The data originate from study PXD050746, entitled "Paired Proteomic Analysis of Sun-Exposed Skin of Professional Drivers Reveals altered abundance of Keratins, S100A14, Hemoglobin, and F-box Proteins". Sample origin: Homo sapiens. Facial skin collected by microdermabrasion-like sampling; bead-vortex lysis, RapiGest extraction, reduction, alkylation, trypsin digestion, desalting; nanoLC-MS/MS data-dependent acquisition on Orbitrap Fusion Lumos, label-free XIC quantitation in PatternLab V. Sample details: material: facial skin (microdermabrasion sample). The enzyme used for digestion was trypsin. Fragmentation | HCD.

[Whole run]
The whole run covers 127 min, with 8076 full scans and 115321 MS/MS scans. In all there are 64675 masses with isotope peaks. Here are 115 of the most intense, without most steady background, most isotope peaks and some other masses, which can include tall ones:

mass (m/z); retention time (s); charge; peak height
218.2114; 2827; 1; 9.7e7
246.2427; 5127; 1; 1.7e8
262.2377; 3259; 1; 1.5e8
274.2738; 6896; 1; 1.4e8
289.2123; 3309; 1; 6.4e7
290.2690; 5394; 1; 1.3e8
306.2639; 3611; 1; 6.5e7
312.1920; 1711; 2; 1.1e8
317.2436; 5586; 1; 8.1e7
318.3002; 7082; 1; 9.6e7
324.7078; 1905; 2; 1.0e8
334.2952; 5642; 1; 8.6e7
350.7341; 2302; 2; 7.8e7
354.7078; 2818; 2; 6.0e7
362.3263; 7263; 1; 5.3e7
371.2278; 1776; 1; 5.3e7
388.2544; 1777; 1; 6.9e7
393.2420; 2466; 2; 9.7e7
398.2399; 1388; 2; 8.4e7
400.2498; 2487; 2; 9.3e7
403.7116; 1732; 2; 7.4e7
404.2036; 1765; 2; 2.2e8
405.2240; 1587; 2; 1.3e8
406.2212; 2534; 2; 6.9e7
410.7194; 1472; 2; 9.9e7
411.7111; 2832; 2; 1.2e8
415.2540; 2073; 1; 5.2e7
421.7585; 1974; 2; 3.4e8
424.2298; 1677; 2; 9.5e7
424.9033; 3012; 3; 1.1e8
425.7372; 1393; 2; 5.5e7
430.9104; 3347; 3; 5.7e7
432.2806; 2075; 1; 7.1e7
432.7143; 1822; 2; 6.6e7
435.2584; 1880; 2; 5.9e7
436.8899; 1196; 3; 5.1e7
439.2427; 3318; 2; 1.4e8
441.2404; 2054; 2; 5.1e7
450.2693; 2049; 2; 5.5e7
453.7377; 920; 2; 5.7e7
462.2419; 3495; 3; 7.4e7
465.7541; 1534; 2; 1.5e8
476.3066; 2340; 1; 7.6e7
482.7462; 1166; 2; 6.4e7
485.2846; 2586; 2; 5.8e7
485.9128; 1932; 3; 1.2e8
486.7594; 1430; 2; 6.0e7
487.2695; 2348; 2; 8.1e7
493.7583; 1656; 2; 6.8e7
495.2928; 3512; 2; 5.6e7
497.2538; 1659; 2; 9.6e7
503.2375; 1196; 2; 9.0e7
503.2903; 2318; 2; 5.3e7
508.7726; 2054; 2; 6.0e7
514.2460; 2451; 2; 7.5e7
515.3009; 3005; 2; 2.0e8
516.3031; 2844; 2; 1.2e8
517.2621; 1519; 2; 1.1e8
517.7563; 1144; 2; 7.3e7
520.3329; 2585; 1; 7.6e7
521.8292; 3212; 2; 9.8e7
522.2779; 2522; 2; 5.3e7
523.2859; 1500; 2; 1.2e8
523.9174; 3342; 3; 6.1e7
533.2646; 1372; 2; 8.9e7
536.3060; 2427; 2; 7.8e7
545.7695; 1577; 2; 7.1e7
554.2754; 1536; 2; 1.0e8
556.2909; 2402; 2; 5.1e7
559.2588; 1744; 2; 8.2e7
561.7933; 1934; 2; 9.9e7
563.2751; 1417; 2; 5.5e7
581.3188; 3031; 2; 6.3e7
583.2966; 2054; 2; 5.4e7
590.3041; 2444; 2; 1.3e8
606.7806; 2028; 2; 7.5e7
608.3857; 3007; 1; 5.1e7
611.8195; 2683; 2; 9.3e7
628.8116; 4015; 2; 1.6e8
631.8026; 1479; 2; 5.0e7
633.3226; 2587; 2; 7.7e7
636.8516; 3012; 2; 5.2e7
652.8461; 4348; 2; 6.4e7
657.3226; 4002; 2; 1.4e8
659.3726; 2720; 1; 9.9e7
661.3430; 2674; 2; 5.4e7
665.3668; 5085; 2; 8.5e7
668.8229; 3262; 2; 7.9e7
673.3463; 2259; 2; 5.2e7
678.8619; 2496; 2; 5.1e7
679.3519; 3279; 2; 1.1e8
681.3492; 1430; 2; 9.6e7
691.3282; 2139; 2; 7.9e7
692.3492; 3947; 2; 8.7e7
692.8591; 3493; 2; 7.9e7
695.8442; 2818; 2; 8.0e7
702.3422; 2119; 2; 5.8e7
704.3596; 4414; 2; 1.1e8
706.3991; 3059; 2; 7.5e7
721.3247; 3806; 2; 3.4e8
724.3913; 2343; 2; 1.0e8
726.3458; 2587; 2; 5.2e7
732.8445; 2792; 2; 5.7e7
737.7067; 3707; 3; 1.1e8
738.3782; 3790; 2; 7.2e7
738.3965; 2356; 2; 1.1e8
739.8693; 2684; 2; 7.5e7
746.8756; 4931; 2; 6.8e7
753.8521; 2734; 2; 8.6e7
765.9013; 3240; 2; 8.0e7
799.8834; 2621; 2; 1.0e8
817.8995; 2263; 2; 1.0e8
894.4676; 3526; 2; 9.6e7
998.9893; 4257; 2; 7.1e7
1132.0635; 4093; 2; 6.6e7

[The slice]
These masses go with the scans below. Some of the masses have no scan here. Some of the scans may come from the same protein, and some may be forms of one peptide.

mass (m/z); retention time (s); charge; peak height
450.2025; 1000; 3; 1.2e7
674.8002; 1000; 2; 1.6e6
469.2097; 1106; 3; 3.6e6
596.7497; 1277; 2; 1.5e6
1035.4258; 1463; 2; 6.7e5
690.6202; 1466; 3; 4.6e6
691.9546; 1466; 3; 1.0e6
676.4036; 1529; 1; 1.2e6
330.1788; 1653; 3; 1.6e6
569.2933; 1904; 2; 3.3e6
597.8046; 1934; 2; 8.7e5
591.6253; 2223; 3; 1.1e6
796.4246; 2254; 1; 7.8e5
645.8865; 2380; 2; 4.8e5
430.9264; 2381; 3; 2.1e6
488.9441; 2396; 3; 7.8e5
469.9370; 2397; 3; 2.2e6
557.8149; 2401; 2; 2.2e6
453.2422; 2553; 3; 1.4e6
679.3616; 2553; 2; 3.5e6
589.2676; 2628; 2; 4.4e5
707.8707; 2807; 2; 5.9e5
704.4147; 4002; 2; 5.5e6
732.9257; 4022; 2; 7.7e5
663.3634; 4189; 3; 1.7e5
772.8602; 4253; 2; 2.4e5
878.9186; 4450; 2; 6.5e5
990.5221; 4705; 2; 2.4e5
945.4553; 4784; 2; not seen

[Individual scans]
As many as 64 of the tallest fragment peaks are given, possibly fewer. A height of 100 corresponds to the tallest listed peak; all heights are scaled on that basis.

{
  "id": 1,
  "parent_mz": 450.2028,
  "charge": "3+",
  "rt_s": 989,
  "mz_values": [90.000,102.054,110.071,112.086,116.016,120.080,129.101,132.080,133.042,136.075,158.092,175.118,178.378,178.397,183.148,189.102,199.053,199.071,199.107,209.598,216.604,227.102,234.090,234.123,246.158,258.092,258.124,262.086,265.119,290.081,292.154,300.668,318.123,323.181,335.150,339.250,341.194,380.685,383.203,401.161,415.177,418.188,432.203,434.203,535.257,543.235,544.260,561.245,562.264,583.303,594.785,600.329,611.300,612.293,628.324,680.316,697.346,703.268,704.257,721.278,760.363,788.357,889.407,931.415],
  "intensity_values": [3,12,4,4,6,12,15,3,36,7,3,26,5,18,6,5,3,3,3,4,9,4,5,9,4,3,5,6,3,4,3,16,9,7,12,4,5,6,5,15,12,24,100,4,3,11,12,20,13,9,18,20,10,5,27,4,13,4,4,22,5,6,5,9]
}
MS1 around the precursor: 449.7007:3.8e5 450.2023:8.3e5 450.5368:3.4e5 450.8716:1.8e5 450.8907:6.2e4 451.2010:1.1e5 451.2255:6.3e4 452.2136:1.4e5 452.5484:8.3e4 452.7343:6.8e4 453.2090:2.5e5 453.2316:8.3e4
Fragment assignments: 102.054 imm(E) | 112.086 imm(R-NH3) | 133.042 a1 | 158.092 y1-NH3 | 175.118 y1 | 199.107 internal-EP-CO | 209.598 b3++ | 216.604 y3++ | 227.102 internal-EP | 234.090 a2 | 258.092 internal-PC(+57.02) | 258.124 b4++ | 262.086 b2 | 290.081 internal-C(+57.02)E | 318.123 y2-NH3 | 335.150 y2 | 401.161 b3-NH3 | 415.177 y3-NH3 | 418.188 b3 | 432.203 y3 | 535.257 y8-H2O++ | 543.235 y4-H2O | 544.260 y8++ | 561.245 y4 | 594.785 y9++ | 600.329 a5 | 611.300 b5-NH3 | 628.324 b5 | 703.268 y5-H2O | 704.257 y5-NH3 | 721.278 y5 | 760.363 a6 | 788.357 b6 | 931.415 y7
Shortlist:
1. C(+57.02)TRPIC(+57.02)EPC(+57.02)R	99%
From: Keratin-associated protein 2-1 (KRTAP2-1, Q9BYU5) (or a close relative)

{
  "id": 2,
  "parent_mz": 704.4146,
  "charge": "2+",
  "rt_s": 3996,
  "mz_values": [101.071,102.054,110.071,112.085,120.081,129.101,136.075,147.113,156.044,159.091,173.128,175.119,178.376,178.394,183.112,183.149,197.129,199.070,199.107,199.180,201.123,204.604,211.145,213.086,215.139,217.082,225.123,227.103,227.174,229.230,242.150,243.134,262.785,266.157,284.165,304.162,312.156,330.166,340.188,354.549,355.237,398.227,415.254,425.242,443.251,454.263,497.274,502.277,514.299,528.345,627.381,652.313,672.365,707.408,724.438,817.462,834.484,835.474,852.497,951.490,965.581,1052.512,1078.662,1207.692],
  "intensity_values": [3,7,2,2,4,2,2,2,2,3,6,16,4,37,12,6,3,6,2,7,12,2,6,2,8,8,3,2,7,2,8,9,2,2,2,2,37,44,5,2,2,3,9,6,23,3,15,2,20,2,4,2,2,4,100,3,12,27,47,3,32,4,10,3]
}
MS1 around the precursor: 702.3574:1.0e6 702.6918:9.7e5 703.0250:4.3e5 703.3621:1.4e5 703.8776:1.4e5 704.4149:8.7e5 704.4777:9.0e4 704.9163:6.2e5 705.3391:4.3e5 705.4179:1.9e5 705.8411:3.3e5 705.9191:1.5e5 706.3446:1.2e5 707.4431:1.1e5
Fragment assignments: 101.071 imm(Q) | 102.054 imm(E) | 112.085 imm(R-NH3) | 173.128 a2 | 175.119 y1 | 183.112 b2-H2O | 183.149 internal-PL-CO | 199.070 internal-SE-H2O | 199.180 internal-LI-CO | 201.123 b2 | 211.145 internal-PL | 215.139 internal-EL-CO | 217.082 internal-SE | 225.123 internal-EL-H2O | 227.174 internal-LI | 242.150 internal-IQ | 243.134 internal-EL | 304.162 y2 | 312.156 b3-H2O | 330.166 b3 | 340.188 internal-PLE | 355.237 internal-LIQ | 415.254 a4 | 425.242 b4-H2O | 443.251 b4 | 497.274 y4-NH3 | 514.299 y4 | 627.381 y5 | 707.408 y6-NH3 | 724.438 y6 | 834.484 y7-H2O | 835.474 y7-NH3 | 852.497 y7 | 965.581 y8 | 1078.662 y9 | 1207.692 y10
Shortlist:
1. LSELIQPLPLER	99%
From: Kallikrein-6 (KLK6, Q92876)

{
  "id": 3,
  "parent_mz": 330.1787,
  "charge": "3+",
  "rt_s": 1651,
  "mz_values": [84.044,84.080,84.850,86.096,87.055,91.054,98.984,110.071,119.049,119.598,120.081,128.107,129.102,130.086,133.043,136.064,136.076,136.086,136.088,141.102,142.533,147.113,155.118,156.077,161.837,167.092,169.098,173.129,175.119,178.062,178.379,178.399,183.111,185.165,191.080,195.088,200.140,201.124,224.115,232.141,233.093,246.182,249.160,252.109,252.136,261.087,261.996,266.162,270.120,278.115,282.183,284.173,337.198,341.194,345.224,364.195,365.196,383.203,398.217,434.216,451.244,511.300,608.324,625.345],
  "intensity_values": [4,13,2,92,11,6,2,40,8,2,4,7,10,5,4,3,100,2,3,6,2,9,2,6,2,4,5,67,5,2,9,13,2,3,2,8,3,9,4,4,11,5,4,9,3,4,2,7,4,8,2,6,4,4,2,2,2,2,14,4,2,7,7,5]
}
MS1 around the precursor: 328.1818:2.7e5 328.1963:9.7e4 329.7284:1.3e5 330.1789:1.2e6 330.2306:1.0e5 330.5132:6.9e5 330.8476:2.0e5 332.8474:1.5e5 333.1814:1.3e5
Fragment assignments: 84.080 imm(K-NH3) | 86.096 imm(L/I) | 87.055 imm(N) | 110.071 imm(H) | 129.102 y1-H2O | 130.086 y1-NH3 | 136.076 imm(Y) | 147.113 y1 | 167.092 internal-GH-CO | 173.129 a2 | 183.111 b2-H2O | 195.088 internal-GH | 201.124 b2 | 252.109 internal-GGH | 266.162 y2-H2O | 278.115 internal-YN | 284.173 y2 | 341.194 y3 | 365.196 internal-LGGH | 398.217 y4 | 451.244 y8++ | 511.300 y5 | 608.324 y6-NH3 | 625.345 y6
Shortlist:
1. SLYNLGGHK	99%
From: Keratin, type II cytoskeletal 79 (KRT79, Q5XKE5) (or a close relative)

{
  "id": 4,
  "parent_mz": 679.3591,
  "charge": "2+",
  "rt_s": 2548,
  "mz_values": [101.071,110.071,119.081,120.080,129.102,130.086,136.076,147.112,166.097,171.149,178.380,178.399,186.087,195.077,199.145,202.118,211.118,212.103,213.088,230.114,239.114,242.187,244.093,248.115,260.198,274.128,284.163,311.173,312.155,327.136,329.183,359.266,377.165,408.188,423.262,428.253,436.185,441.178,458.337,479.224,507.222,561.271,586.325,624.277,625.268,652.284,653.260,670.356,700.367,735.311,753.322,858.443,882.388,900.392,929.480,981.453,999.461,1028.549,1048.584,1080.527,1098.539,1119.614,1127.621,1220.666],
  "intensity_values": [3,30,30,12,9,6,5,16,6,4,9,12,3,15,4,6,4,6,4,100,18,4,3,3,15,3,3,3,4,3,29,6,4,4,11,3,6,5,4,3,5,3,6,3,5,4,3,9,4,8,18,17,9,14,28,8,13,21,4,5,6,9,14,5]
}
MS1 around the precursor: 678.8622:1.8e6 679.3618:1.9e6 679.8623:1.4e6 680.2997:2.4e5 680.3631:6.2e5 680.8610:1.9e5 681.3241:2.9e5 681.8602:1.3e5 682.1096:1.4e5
Fragment assignments: 110.071 imm(H) | 120.080 imm(F) | 129.102 y1-H2O | 130.086 y1-NH3 | 147.112 y1 | 211.118 a2 | 239.114 b2 | 242.187 y2-H2O | 260.198 y2 | 359.266 y3 | 377.165 b7++ | 458.337 y4 | 624.277 b6 | 670.356 precursor-H2O++ | 735.311 b7-H2O | 753.322 b7 | 882.388 b8-H2O | 900.392 b8 | 981.453 b9-H2O | 999.461 b9 | 1048.584 y9 | 1080.527 b10-H2O | 1098.539 b10 | 1119.614 y10 | 1220.666 y11
Shortlist:
1. HTAAENEFVVLK	99%
From: Keratin, type II cytoskeletal 79 (KRT79, Q5XKE5) (or a close relative)
Probable second peptide in the scan: TQVVAGTNYYIK, charge 2, m/z 678.86; its peaks: 230.114 b2 | 329.183 b3 | 423.262 y3 | 428.253 b4 | 586.325 y4 | 700.367 y5 | 858.443 y7 | 929.480 y8 | 1028.549 y9 | 1127.621 y10

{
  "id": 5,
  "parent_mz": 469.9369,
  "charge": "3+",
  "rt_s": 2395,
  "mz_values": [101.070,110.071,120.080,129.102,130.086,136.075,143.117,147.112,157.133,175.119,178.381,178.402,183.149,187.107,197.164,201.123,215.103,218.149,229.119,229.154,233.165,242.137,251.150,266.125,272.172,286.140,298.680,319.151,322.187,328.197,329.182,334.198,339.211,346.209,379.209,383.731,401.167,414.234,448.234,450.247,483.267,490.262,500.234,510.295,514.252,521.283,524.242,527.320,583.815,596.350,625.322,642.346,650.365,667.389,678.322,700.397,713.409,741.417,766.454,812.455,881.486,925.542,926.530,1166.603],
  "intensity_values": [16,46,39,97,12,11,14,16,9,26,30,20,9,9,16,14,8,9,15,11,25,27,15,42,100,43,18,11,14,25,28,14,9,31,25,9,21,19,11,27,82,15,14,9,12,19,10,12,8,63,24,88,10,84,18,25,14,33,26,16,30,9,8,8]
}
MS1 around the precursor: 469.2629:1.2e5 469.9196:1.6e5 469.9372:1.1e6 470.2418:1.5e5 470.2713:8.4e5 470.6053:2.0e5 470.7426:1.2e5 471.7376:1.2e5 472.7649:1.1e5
Fragment assignments: 101.070 imm(Q) | 110.071 imm(H) | 129.102 y1-H2O | 130.086 y1-NH3 | 147.112 y1 | 187.107 internal-DV-CO | 201.123 y2-NH3 | 215.103 internal-DV | 218.149 y2 | 229.119 internal-DL | 242.137 y4++ | 251.150 internal-LH | 266.125 internal-HQ | 286.140 internal-LGD | 298.680 y5++ | 322.187 internal-ALH | 328.197 y3-H2O | 329.182 y3-NH3 | 334.198 y6++ | 346.209 y3 | 379.209 internal-LHQ | 383.731 y7++ | 401.167 internal-GDLD | 414.234 b4 | 450.247 internal-ALHQ | 483.267 y4 | 510.295 b5-NH3 | 527.320 b5 | 583.815 y11++ | 596.350 y5 | 625.322 b6-NH3 | 642.346 b6 | 650.365 y6-NH3 | 667.389 y6 | 741.417 b7 | 766.454 y7 | 812.455 b8 | 881.486 y8 | 925.542 b9 | 1166.603 y11
Shortlist:
1. KLGDLDVALHQAK	99%
From: Keratin, type II cytoskeletal 79 (KRT79, Q5XKE5) (or a close relative)

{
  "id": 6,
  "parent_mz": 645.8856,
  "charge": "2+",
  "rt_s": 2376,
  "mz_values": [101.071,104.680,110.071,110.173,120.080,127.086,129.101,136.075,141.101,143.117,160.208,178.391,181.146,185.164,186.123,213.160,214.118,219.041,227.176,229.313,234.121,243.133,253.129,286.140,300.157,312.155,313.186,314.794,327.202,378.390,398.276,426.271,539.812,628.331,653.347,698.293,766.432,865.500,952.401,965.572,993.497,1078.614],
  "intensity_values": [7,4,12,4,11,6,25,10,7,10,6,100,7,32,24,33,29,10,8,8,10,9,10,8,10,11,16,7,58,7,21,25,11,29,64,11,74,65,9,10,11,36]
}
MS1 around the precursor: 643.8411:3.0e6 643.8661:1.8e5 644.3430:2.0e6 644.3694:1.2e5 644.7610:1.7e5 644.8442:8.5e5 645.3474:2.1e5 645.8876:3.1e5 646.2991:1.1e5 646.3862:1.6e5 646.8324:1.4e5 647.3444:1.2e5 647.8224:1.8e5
Fragment assignments: 110.071 imm(H) | 185.164 a2 | 186.123 internal-VN-CO | 213.160 b2 | 214.118 internal-VN | 313.186 internal-VNV | 327.202 b3 | 398.276 a4 | 426.271 b4 | 539.812 y10++ | 653.347 y6 | 766.432 y7 | 865.500 y8 | 1078.614 y10
Shortlist:
1. LVNVVLGAHNVR	90%
From: Myeloblastin (PRTN3, P24158)

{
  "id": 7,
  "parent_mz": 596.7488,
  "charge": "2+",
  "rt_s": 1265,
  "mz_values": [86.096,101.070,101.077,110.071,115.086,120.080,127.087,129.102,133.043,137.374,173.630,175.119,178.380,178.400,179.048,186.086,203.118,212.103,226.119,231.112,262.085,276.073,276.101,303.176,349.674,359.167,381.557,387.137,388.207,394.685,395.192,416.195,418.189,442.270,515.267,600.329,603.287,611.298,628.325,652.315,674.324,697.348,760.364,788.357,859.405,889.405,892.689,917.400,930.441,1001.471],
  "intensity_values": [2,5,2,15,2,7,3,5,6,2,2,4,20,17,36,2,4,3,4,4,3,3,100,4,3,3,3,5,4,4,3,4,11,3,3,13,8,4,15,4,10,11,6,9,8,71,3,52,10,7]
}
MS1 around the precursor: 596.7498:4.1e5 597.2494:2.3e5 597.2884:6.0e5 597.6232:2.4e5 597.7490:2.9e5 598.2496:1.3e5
Against scan 1, the neutral mass is about 156.10 Da lighter. Recurring here: that scan's b2, b3, b5 and b6. Moved by the same mass: that scan's y2 to 179.048 (y1 here), y3 to 276.101 (y2 here).
Fragment assignments: 86.096 imm(L/I) | 133.043 a1 | 179.048 y1 | 262.085 b2 | 276.101 y2 | 387.137 y3-H2O | 394.685 b6++ | 418.189 b3 | 600.329 a5 | 611.298 b5-NH3 | 628.325 b5 | 760.364 a6 | 788.357 b6 | 889.405 a7 | 917.400 b7
Shortlist:
1. C(+57.02)TRPIC(+57.02)EPC(+57.02)	99%
From: Keratin-associated protein 2-1 (KRTAP2-1, Q9BYU5) (or a close relative)

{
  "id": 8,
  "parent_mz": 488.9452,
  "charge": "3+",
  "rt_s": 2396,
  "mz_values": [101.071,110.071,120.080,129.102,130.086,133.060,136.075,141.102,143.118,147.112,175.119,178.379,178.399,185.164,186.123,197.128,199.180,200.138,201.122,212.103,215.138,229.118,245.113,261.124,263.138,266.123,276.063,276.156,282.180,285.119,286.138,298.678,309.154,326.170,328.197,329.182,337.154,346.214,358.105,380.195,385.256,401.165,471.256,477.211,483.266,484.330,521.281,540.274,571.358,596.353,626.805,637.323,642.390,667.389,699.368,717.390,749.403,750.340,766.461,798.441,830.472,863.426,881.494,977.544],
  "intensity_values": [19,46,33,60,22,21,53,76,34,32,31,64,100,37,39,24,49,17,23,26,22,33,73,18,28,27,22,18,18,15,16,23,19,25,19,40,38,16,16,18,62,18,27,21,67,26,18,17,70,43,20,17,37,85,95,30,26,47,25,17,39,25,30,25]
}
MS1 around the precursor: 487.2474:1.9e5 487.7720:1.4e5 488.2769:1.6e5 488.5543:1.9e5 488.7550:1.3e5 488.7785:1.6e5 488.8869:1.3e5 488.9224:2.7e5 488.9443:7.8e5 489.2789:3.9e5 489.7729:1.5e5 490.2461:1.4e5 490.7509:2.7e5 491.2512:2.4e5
Relative to scan 5, the neutral mass is about 57.02 Da heavier. Shared peaks include that scan's y1, y3, y4, y5, y5++, y6, y7 and y8. Moved by the same mass: that scan's b4 to 471.256, b6 to 699.368, b7 to 798.441.
Fragment assignments: 101.071 imm(Q) | 110.071 imm(H) | 129.102 y1-H2O | 130.086 y1-NH3 | 141.102 b2-H2O++ | 147.112 y1 | 186.123 b1 | 200.138 y2-H2O | 201.122 y2-NH3 | 282.180 b2-NH3 | 286.138 internal-LGD | 298.678 y5++ | 328.197 y3-H2O | 329.182 y3-NH3 | 346.214 y3 | 401.165 internal-GDLD | 471.256 b4 | 483.266 y4 | 596.353 y5 | 667.389 y6 | 699.368 b6 | 766.461 y7 | 798.441 b7 | 881.494 y8 | 977.544 y9-NH3
Shortlist:
1. (+57.02)-KLGDLDVALHQAK	75%
2. K(+57.02)LGDLDVALHQAK	10%
These differ only in where the modification sits.
From: Keratin, type II cytoskeletal 79 (KRT79, Q5XKE5) (or a close relative)

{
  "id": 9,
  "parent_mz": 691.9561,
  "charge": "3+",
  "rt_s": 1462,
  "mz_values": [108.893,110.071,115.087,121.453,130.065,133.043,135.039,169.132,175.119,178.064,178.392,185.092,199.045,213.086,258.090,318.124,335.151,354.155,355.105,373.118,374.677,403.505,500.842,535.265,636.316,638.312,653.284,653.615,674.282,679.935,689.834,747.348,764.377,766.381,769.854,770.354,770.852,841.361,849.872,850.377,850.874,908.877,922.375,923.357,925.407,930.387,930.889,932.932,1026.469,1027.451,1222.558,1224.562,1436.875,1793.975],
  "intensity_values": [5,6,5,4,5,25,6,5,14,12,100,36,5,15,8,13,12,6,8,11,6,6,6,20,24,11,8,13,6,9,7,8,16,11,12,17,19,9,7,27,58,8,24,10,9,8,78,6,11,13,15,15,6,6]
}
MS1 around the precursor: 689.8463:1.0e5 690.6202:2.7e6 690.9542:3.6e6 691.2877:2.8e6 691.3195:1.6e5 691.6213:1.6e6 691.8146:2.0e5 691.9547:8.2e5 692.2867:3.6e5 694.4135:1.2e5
Fragment assignments: no assignments
Shortlist: unassigned

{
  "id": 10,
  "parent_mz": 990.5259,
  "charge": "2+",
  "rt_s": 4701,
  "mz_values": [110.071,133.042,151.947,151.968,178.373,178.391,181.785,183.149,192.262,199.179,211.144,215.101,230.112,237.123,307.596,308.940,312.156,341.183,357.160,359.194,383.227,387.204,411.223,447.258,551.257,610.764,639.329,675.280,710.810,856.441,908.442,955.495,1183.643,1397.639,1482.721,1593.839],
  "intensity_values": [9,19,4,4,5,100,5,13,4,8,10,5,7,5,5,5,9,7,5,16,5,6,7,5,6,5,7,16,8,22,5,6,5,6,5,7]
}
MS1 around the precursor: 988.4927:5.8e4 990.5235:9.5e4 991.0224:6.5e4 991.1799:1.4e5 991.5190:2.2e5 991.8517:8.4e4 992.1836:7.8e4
Fragment assignments: 133.042 imm(C(cam)) | 199.179 a2 | 312.156 internal-PVD | 341.183 y3-H2O | 357.160 internal-C(+57.02)PV | 359.194 y3 | 387.204 b3 | 411.223 internal-PVDV | 856.441 y8 | 955.495 y9 | 1183.643 y11 | 1593.839 y15
Shortlist:
1. LLC(+57.02)PVDVLDVPEGTLPDK	85%
From: Iduronate 2-sulfatase (IDS, P22304)

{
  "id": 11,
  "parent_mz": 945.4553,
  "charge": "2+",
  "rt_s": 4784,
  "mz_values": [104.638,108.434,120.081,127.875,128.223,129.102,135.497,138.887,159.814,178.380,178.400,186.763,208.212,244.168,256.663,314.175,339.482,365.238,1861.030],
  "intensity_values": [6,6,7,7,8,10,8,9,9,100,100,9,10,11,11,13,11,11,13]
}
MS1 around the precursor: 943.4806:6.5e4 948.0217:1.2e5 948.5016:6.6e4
Fragment assignments: no assignments
Shortlist: no confident match

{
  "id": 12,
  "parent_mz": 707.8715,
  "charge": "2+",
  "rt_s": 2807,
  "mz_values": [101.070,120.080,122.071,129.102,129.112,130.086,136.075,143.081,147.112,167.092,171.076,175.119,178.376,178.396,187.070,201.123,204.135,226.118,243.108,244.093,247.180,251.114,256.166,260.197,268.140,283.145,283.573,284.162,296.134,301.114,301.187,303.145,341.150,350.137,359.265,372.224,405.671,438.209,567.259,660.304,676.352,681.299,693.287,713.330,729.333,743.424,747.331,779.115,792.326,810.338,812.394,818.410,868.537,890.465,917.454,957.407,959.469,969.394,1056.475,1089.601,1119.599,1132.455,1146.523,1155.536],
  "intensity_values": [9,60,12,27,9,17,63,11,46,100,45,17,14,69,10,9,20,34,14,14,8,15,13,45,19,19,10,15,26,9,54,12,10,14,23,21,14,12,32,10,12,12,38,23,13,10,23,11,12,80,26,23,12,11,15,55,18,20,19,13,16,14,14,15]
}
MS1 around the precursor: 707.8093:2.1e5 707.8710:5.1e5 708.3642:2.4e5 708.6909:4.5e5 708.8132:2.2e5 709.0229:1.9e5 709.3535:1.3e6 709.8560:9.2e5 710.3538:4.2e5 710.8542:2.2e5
Against scan 4, this peptide measures about 57.02 Da heavier. Recurring here: scan 4's y1, y2, y3 and y10. Shifted by that mass, divided by the ion's charge: scan 4's b2 to 296.134, b6 to 681.299, b7 to 810.338, b7++ to 405.671, b8 to 957.407.
Fragment assignments: 120.080 imm(F) | 129.102 y1-H2O | 130.086 y1-NH3 | 143.081 internal-AA | 147.112 y1 | 167.092 a1 | 244.093 internal-EN | 260.197 y2 | 268.140 a2 | 296.134 b2 | 341.150 b6++ | 359.265 y3 | 405.671 b7++ | 438.209 b4 | 567.259 b5 | 681.299 b6 | 792.326 b7-H2O | 810.338 b7 | 957.407 b8 | 1056.475 b9 | 1119.599 y10 | 1155.536 b10
Shortlist:
1. H(+57.02)TAAENEFVVLK	55%
2. (+57.02)-HTAAENEFVVLK	5%
These differ only in where the modification sits.
From: Keratin, type II cytoskeletal 79 (KRT79, Q5XKE5) (or a close relative), if the peptide is right

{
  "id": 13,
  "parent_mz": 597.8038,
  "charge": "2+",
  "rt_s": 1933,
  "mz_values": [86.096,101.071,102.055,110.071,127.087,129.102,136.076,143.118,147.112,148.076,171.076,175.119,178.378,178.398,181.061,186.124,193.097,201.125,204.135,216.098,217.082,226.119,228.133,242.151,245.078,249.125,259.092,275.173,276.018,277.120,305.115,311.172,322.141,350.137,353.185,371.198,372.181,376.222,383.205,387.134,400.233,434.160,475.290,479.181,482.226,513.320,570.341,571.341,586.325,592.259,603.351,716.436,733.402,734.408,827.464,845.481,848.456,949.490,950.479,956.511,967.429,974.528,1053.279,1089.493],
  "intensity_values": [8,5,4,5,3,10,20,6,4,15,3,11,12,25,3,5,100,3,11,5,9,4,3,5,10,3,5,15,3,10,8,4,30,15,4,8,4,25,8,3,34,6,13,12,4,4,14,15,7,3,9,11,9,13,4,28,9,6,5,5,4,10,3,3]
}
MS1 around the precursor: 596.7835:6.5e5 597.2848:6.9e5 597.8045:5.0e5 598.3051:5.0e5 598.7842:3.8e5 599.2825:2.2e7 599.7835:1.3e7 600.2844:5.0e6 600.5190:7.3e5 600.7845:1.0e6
Fragment assignments: 86.096 imm(L/I) | 101.071 imm(Q) | 102.055 imm(E) | 129.102 y1-H2O | 136.076 imm(Y) | 147.112 y1 | 186.124 y2-H2O | 193.097 a1 | 201.125 internal-VT | 204.135 y2 | 242.151 internal-LQ | 259.092 internal-EE | 275.173 y3 | 322.141 a2 | 350.137 b2 | 353.185 internal-ELQ-H2O | 371.198 internal-ELQ | 372.181 internal-EEL | 376.222 y4 | 475.290 y5 | 479.181 b3 | 586.325 y6-NH3 | 592.259 b4 | 603.351 y6 | 716.436 y7 | 827.464 y8-H2O | 845.481 y8 | 956.511 y9-H2O | 974.528 y9
Shortlist:
1. (+57.02)-YEELQVTAGK	85%
From: Keratin, type II cytoskeletal 79 (KRT79, Q5XKE5) (or a close relative)

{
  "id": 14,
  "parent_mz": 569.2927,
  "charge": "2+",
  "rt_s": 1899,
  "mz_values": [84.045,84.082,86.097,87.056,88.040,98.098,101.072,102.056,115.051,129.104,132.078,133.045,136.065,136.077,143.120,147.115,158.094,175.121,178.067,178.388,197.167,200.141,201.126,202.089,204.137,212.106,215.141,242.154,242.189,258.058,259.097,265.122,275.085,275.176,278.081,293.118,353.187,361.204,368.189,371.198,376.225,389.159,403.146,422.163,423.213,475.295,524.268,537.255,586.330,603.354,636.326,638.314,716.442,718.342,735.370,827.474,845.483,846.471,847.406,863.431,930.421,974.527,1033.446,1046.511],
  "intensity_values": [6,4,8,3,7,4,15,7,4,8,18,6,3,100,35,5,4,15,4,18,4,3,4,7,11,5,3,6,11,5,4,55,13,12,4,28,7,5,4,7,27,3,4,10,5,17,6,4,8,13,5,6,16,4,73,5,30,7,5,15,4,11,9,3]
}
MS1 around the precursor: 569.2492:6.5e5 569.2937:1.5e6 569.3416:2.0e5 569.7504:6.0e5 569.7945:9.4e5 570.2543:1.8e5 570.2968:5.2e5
Relative to scan 13, the neutral mass is about 57.02 Da lighter. The peaks in common include that scan's y2, y3, y4, y5, y6, y7, y8 and y9. Moved by the same mass: that scan's b2 to 293.118, b3 to 422.163.
Fragment assignments: 84.045 imm(E-H2O) | 84.082 imm(K-NH3) | 86.097 imm(L/I) | 101.072 imm(Q) | 102.056 imm(E) | 129.104 y1-H2O | 136.077 imm(Y) | 147.115 y1 | 201.126 internal-VT | 204.137 y2 | 242.154 internal-LQ | 259.097 internal-EE | 265.122 a2 | 275.176 y3 | 293.118 b2 | 353.187 internal-ELQ-H2O | 371.198 internal-ELQ | 376.225 y4 | 422.163 b3 | 475.295 y5 | 586.330 y6-NH3 | 603.354 y6 | 716.442 y7 | 827.474 y8-H2O | 845.483 y8 | 863.431 b7 | 974.527 y9
Shortlist:
1. YEELQVTAGK	95%
From: Keratin, type II cytoskeletal 79 (KRT79, Q5XKE5) (or a close relative)
Probable second peptide in the scan: NC(+57.02)QPNYWR, charge 2, m/z 569.25; its peaks: 175.121 y1 | 275.085 b2 | 361.204 y2 | 403.146 b3 | 524.268 y3 | 638.314 y4 | 735.370 y5

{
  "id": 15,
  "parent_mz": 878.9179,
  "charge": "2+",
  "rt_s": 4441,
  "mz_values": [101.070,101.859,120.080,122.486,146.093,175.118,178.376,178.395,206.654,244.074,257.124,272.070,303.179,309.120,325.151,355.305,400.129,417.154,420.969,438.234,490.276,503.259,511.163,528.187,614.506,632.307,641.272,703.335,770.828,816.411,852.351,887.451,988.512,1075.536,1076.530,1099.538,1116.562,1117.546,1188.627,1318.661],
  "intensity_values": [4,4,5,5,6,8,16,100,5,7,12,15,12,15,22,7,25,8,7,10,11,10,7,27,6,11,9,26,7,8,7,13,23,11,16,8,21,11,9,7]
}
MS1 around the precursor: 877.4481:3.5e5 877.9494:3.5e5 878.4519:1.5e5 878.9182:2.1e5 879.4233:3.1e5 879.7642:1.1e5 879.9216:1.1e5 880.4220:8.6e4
Fragment assignments: 101.070 imm(Q) | 175.118 y1 | 244.074 a2 | 257.124 internal-QQ | 272.070 b2 | 303.179 y2 | 400.129 b3 | 417.154 internal-C(+57.02)QQ | 503.259 y4 | 511.163 b4-NH3 | 528.187 b4 | 632.307 y5 | 641.272 b5 | 703.335 y6 | 816.411 y7 | 852.351 b7-H2O | 887.451 y8 | 988.512 y9 | 1099.538 y10-NH3 | 1116.562 y10
Shortlist:
1. (-17.03)-QC(+57.02)QQLQTAIAEAEQR	99%
From: Keratin, type II cytoskeletal 79 (KRT79, Q5XKE5) (or a close relative)

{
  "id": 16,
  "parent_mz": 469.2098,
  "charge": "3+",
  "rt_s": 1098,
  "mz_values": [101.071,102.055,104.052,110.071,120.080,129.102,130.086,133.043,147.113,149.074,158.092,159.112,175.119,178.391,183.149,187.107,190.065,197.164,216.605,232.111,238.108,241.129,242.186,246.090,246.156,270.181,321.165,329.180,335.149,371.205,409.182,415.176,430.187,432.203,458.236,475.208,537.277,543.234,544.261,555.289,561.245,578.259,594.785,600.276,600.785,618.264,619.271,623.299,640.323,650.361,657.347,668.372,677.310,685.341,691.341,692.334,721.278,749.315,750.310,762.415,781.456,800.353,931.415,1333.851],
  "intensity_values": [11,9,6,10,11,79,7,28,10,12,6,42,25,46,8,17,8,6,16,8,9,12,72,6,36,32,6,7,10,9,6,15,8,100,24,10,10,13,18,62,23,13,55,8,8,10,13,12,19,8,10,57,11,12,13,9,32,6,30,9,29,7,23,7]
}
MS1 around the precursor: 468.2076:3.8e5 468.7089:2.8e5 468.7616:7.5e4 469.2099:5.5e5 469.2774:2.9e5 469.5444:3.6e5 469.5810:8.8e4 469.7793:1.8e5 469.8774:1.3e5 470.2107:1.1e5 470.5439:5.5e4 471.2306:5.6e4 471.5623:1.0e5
Compared with scan 1, the neutral mass is about 57.02 Da heavier. The peaks in common include scan 1's y2, y3, y3++, y4, y5, y7, y8++ and y9++. Shifted by that mass, divided by the ion's charge: that scan's b3 to 475.208, b3++ to 238.108, b5 to 685.341.
Fragment assignments: 102.055 imm(E) | 133.043 imm(C(cam)) | 158.092 y1-NH3 | 175.119 y1 | 190.065 a1 | 216.605 y3++ | 238.108 b3++ | 335.149 y2 | 415.176 y3-NH3 | 432.203 y3 | 475.208 b3 | 543.234 y4-H2O | 544.261 y8++ | 561.245 y4 | 594.785 y9++ | 657.347 a5 | 685.341 b5 | 721.278 y5 | 931.415 y7
Shortlist:
1. (+57.02)-C(+57.02)TRPIC(+57.02)EPC(+57.02)R	75%
From: Keratin-associated protein 2-1 (KRTAP2-1, Q9BYU5) (or a close relative), if the peptide is right

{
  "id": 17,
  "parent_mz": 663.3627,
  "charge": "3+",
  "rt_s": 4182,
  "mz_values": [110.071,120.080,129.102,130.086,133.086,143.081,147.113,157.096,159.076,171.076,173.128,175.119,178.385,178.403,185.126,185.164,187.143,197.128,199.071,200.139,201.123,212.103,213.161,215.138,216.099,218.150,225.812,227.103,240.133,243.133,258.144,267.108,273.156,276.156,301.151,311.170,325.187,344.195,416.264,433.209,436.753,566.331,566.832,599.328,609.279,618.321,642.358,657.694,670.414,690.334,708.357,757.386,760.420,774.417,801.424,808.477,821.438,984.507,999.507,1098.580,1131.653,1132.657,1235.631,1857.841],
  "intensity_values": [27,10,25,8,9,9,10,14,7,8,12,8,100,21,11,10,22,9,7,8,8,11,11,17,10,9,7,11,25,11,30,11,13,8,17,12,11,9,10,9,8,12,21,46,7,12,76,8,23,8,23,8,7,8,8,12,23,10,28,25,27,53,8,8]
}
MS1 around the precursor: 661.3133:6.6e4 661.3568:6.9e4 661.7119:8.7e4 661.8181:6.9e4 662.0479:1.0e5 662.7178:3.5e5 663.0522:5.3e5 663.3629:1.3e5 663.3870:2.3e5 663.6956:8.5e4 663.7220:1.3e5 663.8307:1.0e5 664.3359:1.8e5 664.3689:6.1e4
Fragment assignments: 110.071 imm(H) | 175.119 y1 | 199.071 b2-NH3 | 216.099 b2 | 273.156 y4++ | 311.170 b3-H2O | 416.264 y3 | 436.753 b8-H2O++ | 618.321 y10++ | 642.358 y5 | 657.694 precursor-NH3+++ | 757.386 y6 | 821.438 y14-H2O++ | 999.507 y8 | 1098.580 y9 | 1235.631 y10
Shortlist:
1. QSLLTPLHVEIDPEIQR	99%
From: Keratin, type II cytoskeletal 79 (KRT79, Q5XKE5) (or a close relative)

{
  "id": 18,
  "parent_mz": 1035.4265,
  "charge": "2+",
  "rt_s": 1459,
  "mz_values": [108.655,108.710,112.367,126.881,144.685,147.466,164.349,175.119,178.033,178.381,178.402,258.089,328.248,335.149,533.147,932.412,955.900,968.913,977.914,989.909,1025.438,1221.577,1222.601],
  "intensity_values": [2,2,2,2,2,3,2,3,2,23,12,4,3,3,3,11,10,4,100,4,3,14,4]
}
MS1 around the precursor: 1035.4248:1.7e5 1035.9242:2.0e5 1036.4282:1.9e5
Fragment assignments: 175.119 y1 | 258.089 internal-PC(+57.02) | 335.149 y2 | 533.147 b4 | 968.913 y15-H2O++ | 977.914 y15++ | 1025.438 y8 | 1221.577 y10
Shortlist:
1. DPC(+57.02)C(+57.02)C(+57.02)RPVTC(+57.02)QTTVC(+57.02)R	90%
From: Keratin-associated protein 2-1 (KRTAP2-1, Q9BYU5) (or a close relative)

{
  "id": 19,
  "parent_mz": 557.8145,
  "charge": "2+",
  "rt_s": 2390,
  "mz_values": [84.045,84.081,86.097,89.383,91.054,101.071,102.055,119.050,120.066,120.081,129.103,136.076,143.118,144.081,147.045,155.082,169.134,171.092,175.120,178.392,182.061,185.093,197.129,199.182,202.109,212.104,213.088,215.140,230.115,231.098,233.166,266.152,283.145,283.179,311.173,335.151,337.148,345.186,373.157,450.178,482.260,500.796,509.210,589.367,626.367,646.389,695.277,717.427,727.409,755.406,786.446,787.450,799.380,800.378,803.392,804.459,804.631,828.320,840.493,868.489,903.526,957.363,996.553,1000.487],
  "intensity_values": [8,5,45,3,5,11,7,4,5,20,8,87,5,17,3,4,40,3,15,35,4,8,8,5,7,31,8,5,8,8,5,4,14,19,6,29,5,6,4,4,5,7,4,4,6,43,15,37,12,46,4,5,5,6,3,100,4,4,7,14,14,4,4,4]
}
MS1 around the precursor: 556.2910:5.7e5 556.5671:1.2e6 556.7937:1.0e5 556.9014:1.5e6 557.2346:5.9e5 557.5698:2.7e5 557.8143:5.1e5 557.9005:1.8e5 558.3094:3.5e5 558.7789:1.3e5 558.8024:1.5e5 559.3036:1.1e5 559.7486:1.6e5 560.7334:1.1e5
Fragment assignments: 86.097 imm(L/I) | 175.120 y1 | 212.104 b3 | 230.115 internal-AGT | 283.179 a4 | 311.173 b4 | 500.796 y10++ | 589.367 y5 | 646.389 y6 | 717.427 y7 | 786.446 y8-H2O | 804.459 y8 | 903.526 y9
Shortlist:
1. GGPVSAGTSILR	99%
From: Keratin, type II cytoskeletal 79 (KRT79, Q5XKE5) (or a close relative)

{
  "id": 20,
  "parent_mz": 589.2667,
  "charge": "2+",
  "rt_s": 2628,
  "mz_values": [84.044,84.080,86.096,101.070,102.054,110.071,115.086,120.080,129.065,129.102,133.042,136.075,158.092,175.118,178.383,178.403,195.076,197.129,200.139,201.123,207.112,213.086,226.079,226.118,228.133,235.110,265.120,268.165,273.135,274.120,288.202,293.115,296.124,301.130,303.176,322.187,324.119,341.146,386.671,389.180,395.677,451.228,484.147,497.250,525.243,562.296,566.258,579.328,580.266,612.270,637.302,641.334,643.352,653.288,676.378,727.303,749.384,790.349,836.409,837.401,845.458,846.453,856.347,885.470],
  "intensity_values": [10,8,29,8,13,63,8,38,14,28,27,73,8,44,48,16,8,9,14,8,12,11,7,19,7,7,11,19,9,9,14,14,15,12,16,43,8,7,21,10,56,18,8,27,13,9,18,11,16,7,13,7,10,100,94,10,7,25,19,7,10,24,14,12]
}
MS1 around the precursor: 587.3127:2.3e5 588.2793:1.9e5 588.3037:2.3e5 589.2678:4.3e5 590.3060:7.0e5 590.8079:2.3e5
Fragment assignments: 84.044 a1 | 86.096 imm(L/I) | 101.070 imm(Q) | 102.054 imm(E) | 110.071 imm(H) | 120.080 imm(F) | 136.075 imm(Y) | 158.092 y1-NH3 | 175.118 y1 | 197.129 a2 | 207.112 b2-H2O | 273.135 internal-YH-CO | 301.130 internal-YH | 322.187 y2 | 386.671 y6-H2O++ | 395.677 y6++ | 451.228 y3 | 497.250 a4 | 525.243 b4 | 566.258 y4 | 580.266 precursor-H2O++ | 612.270 b5 | 653.288 y5 | 727.303 b6 | 790.349 y6 | 856.347 b7
Shortlist:
1. (-17.03)-QLYHSDEFR	99%
From: Lipase member N (LIPN, Q5VXI9)

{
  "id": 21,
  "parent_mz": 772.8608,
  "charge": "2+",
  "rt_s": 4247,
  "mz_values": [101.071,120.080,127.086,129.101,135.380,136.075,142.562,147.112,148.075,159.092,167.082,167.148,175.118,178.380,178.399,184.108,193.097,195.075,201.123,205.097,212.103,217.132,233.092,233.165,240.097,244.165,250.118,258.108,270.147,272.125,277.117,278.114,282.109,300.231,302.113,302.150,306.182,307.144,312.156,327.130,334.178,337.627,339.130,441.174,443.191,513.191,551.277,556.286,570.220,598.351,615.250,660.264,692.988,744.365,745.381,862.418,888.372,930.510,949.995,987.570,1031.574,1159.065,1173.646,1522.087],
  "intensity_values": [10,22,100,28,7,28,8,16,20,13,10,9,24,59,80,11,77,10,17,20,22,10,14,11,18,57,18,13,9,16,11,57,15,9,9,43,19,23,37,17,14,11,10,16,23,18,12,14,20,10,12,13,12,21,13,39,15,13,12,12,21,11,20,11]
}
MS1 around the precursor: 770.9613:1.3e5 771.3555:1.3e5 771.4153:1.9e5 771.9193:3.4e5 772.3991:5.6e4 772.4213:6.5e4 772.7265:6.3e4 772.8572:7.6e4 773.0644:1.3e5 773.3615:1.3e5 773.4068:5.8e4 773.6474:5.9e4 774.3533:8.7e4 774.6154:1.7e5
Fragment assignments: 129.101 y1-H2O | 136.075 imm(Y) | 147.112 y1 | 193.097 a1 | 250.118 a2 | 278.114 b2 | 307.144 y2 | 312.156 internal-PVD | 441.174 b3 | 570.220 b4 | 862.418 y7
Shortlist:
1. (+57.02)-YGYEIPVDMLC(+57.02)K	70%
From: Proteasome subunit alpha type-6 (PSMA6, P60900), if the peptide is right

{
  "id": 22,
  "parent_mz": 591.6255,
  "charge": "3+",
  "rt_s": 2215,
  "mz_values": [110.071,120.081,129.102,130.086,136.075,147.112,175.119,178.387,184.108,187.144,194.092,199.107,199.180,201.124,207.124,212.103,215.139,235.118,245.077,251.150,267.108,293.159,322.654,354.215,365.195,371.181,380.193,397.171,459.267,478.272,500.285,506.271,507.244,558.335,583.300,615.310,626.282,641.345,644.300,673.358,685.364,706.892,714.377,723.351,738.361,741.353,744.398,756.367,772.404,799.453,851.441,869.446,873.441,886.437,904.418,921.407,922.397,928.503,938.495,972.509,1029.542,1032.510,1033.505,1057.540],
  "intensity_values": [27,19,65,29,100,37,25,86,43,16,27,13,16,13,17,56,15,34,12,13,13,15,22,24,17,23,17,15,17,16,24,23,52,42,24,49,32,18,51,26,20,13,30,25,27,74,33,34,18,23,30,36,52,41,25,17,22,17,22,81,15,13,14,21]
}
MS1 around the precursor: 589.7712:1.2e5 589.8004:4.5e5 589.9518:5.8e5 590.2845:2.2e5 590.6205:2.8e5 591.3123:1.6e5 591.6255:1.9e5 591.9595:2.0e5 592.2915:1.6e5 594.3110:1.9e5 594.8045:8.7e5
Fragment assignments: 110.071 imm(H) | 129.102 y1-H2O | 130.086 y1-NH3 | 136.075 imm(Y) | 147.112 y1 | 322.654 y6++ | 371.181 y7++ | 506.271 b5 | 507.244 y5 | 626.282 y6-H2O | 644.300 y6 | 723.351 y7-H2O | 738.361 b7-H2O | 741.353 y7 | 756.367 b7 | 851.441 b8-H2O | 869.446 b8 | 904.418 y8 | 1032.510 b9 | 1033.505 b9 13C
Shortlist:
1. TGPHLYSIYPHGSTDK	90%
From: Proteasome subunit beta type-7 (PSMB7, Q99436)

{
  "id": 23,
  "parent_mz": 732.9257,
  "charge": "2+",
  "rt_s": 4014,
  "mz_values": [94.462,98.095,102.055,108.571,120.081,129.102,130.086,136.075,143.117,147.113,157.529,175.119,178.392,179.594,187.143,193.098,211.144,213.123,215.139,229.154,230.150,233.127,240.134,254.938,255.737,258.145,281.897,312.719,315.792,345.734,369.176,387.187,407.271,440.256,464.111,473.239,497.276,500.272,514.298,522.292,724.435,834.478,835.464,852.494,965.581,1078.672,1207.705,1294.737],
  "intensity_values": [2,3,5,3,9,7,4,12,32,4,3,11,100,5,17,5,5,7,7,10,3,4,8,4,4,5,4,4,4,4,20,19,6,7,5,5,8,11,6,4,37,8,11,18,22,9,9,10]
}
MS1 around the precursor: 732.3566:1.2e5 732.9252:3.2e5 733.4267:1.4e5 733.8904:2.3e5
Compared with scan 2, this peptide measures about 57.02 Da heavier. Recurring here: that scan's y1, y4, y6, y7, y8, y9 and y10. Shifted by that mass: that scan's b2 to 258.145, b3 to 387.187, b4 to 500.272.
Fragment assignments: 102.055 imm(E) | 143.117 a1 | 175.119 y1 | 211.144 internal-PL | 230.150 a2 | 240.134 b2-H2O | 258.145 b2 | 369.176 b3-H2O | 387.187 b3 | 497.276 y4-NH3 | 500.272 b4 | 514.298 y4 | 724.435 y6 | 834.478 y7-H2O | 835.464 y7-NH3 | 852.494 y7 | 965.581 y8 | 1078.672 y9 | 1207.705 y10 | 1294.737 y11
Shortlist:
1. (+57.02)-LSELIQPLPLER	85%
From: Kallikrein-6 (KLK6, Q92876)

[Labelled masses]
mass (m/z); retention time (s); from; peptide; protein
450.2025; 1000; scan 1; C(+57.02)TRPIC(+57.02)EPC(+57.02)R; KRTAP2-1 (or a close relative)
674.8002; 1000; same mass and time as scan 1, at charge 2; C(+57.02)TRPIC(+57.02)EPC(+57.02)R; KRTAP2-1 (or a close relative)
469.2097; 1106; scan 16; (+57.02)-C(+57.02)TRPIC(+57.02)EPC(+57.02)R (uncertain); KRTAP2-1 (or a close relative), if the peptide is right
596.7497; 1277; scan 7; C(+57.02)TRPIC(+57.02)EPC(+57.02); KRTAP2-1 (or a close relative)
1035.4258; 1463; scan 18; DPC(+57.02)C(+57.02)C(+57.02)RPVTC(+57.02)QTTVC(+57.02)R; KRTAP2-1 (or a close relative)
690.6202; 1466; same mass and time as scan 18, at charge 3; DPC(+57.02)C(+57.02)C(+57.02)RPVTC(+57.02)QTTVC(+57.02)R; KRTAP2-1 (or a close relative)
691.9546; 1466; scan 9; no label; -
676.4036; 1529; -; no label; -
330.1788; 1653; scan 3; SLYNLGGHK; KRT79 (or a close relative)
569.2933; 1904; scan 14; YEELQVTAGK; KRT79 (or a close relative)
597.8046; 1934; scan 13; (+57.02)-YEELQVTAGK; KRT79 (or a close relative)
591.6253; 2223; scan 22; TGPHLYSIYPHGSTDK; PSMB7
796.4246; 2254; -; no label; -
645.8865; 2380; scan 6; LVNVVLGAHNVR; PRTN3
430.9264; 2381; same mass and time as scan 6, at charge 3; LVNVVLGAHNVR; PRTN3
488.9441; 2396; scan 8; (+57.02)-KLGDLDVALHQAK (site uncertain); KRT79 (or a close relative)
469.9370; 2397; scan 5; KLGDLDVALHQAK; KRT79 (or a close relative)
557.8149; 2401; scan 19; GGPVSAGTSILR; KRT79 (or a close relative)
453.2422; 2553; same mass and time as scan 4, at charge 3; HTAAENEFVVLK; KRT79 (or a close relative)
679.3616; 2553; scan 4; HTAAENEFVVLK; KRT79 (or a close relative)
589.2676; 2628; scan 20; (-17.03)-QLYHSDEFR; LIPN
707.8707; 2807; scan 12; H(+57.02)TAAENEFVVLK (uncertain); KRT79 (or a close relative), if the peptide is right
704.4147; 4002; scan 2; LSELIQPLPLER; KLK6
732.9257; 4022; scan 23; (+57.02)-LSELIQPLPLER; KLK6
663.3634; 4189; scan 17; QSLLTPLHVEIDPEIQR; KRT79 (or a close relative)
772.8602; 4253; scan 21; (+57.02)-YGYEIPVDMLC(+57.02)K (uncertain); PSMA6, if the peptide is right
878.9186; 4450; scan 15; (-17.03)-QC(+57.02)QQLQTAIAEAEQR; KRT79 (or a close relative)
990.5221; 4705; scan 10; LLC(+57.02)PVDVLDVPEGTLPDK; IDS
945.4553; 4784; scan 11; no label; -

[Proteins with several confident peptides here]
- Scans 1, 7 and 18: 3 peptides of Keratin-associated protein 2-1 (KRTAP2-1, Q9BYU5). These scans cover residues 27-42 and 50-59 of its 128 residues. Each could also come from a close relative. Scan 16 may belong here too.
- Scans 3, 4, 5, 8, 13, 14, 15, 17 and 19: 7 peptides of Keratin, type II cytoskeletal 79 (KRT79, Q5XKE5). These scans cover residues 61-69, 121-137, 241-252, 341-350, 382-396, 407-419 and 512-523 of its 535 residues. Scan 12 may belong here too.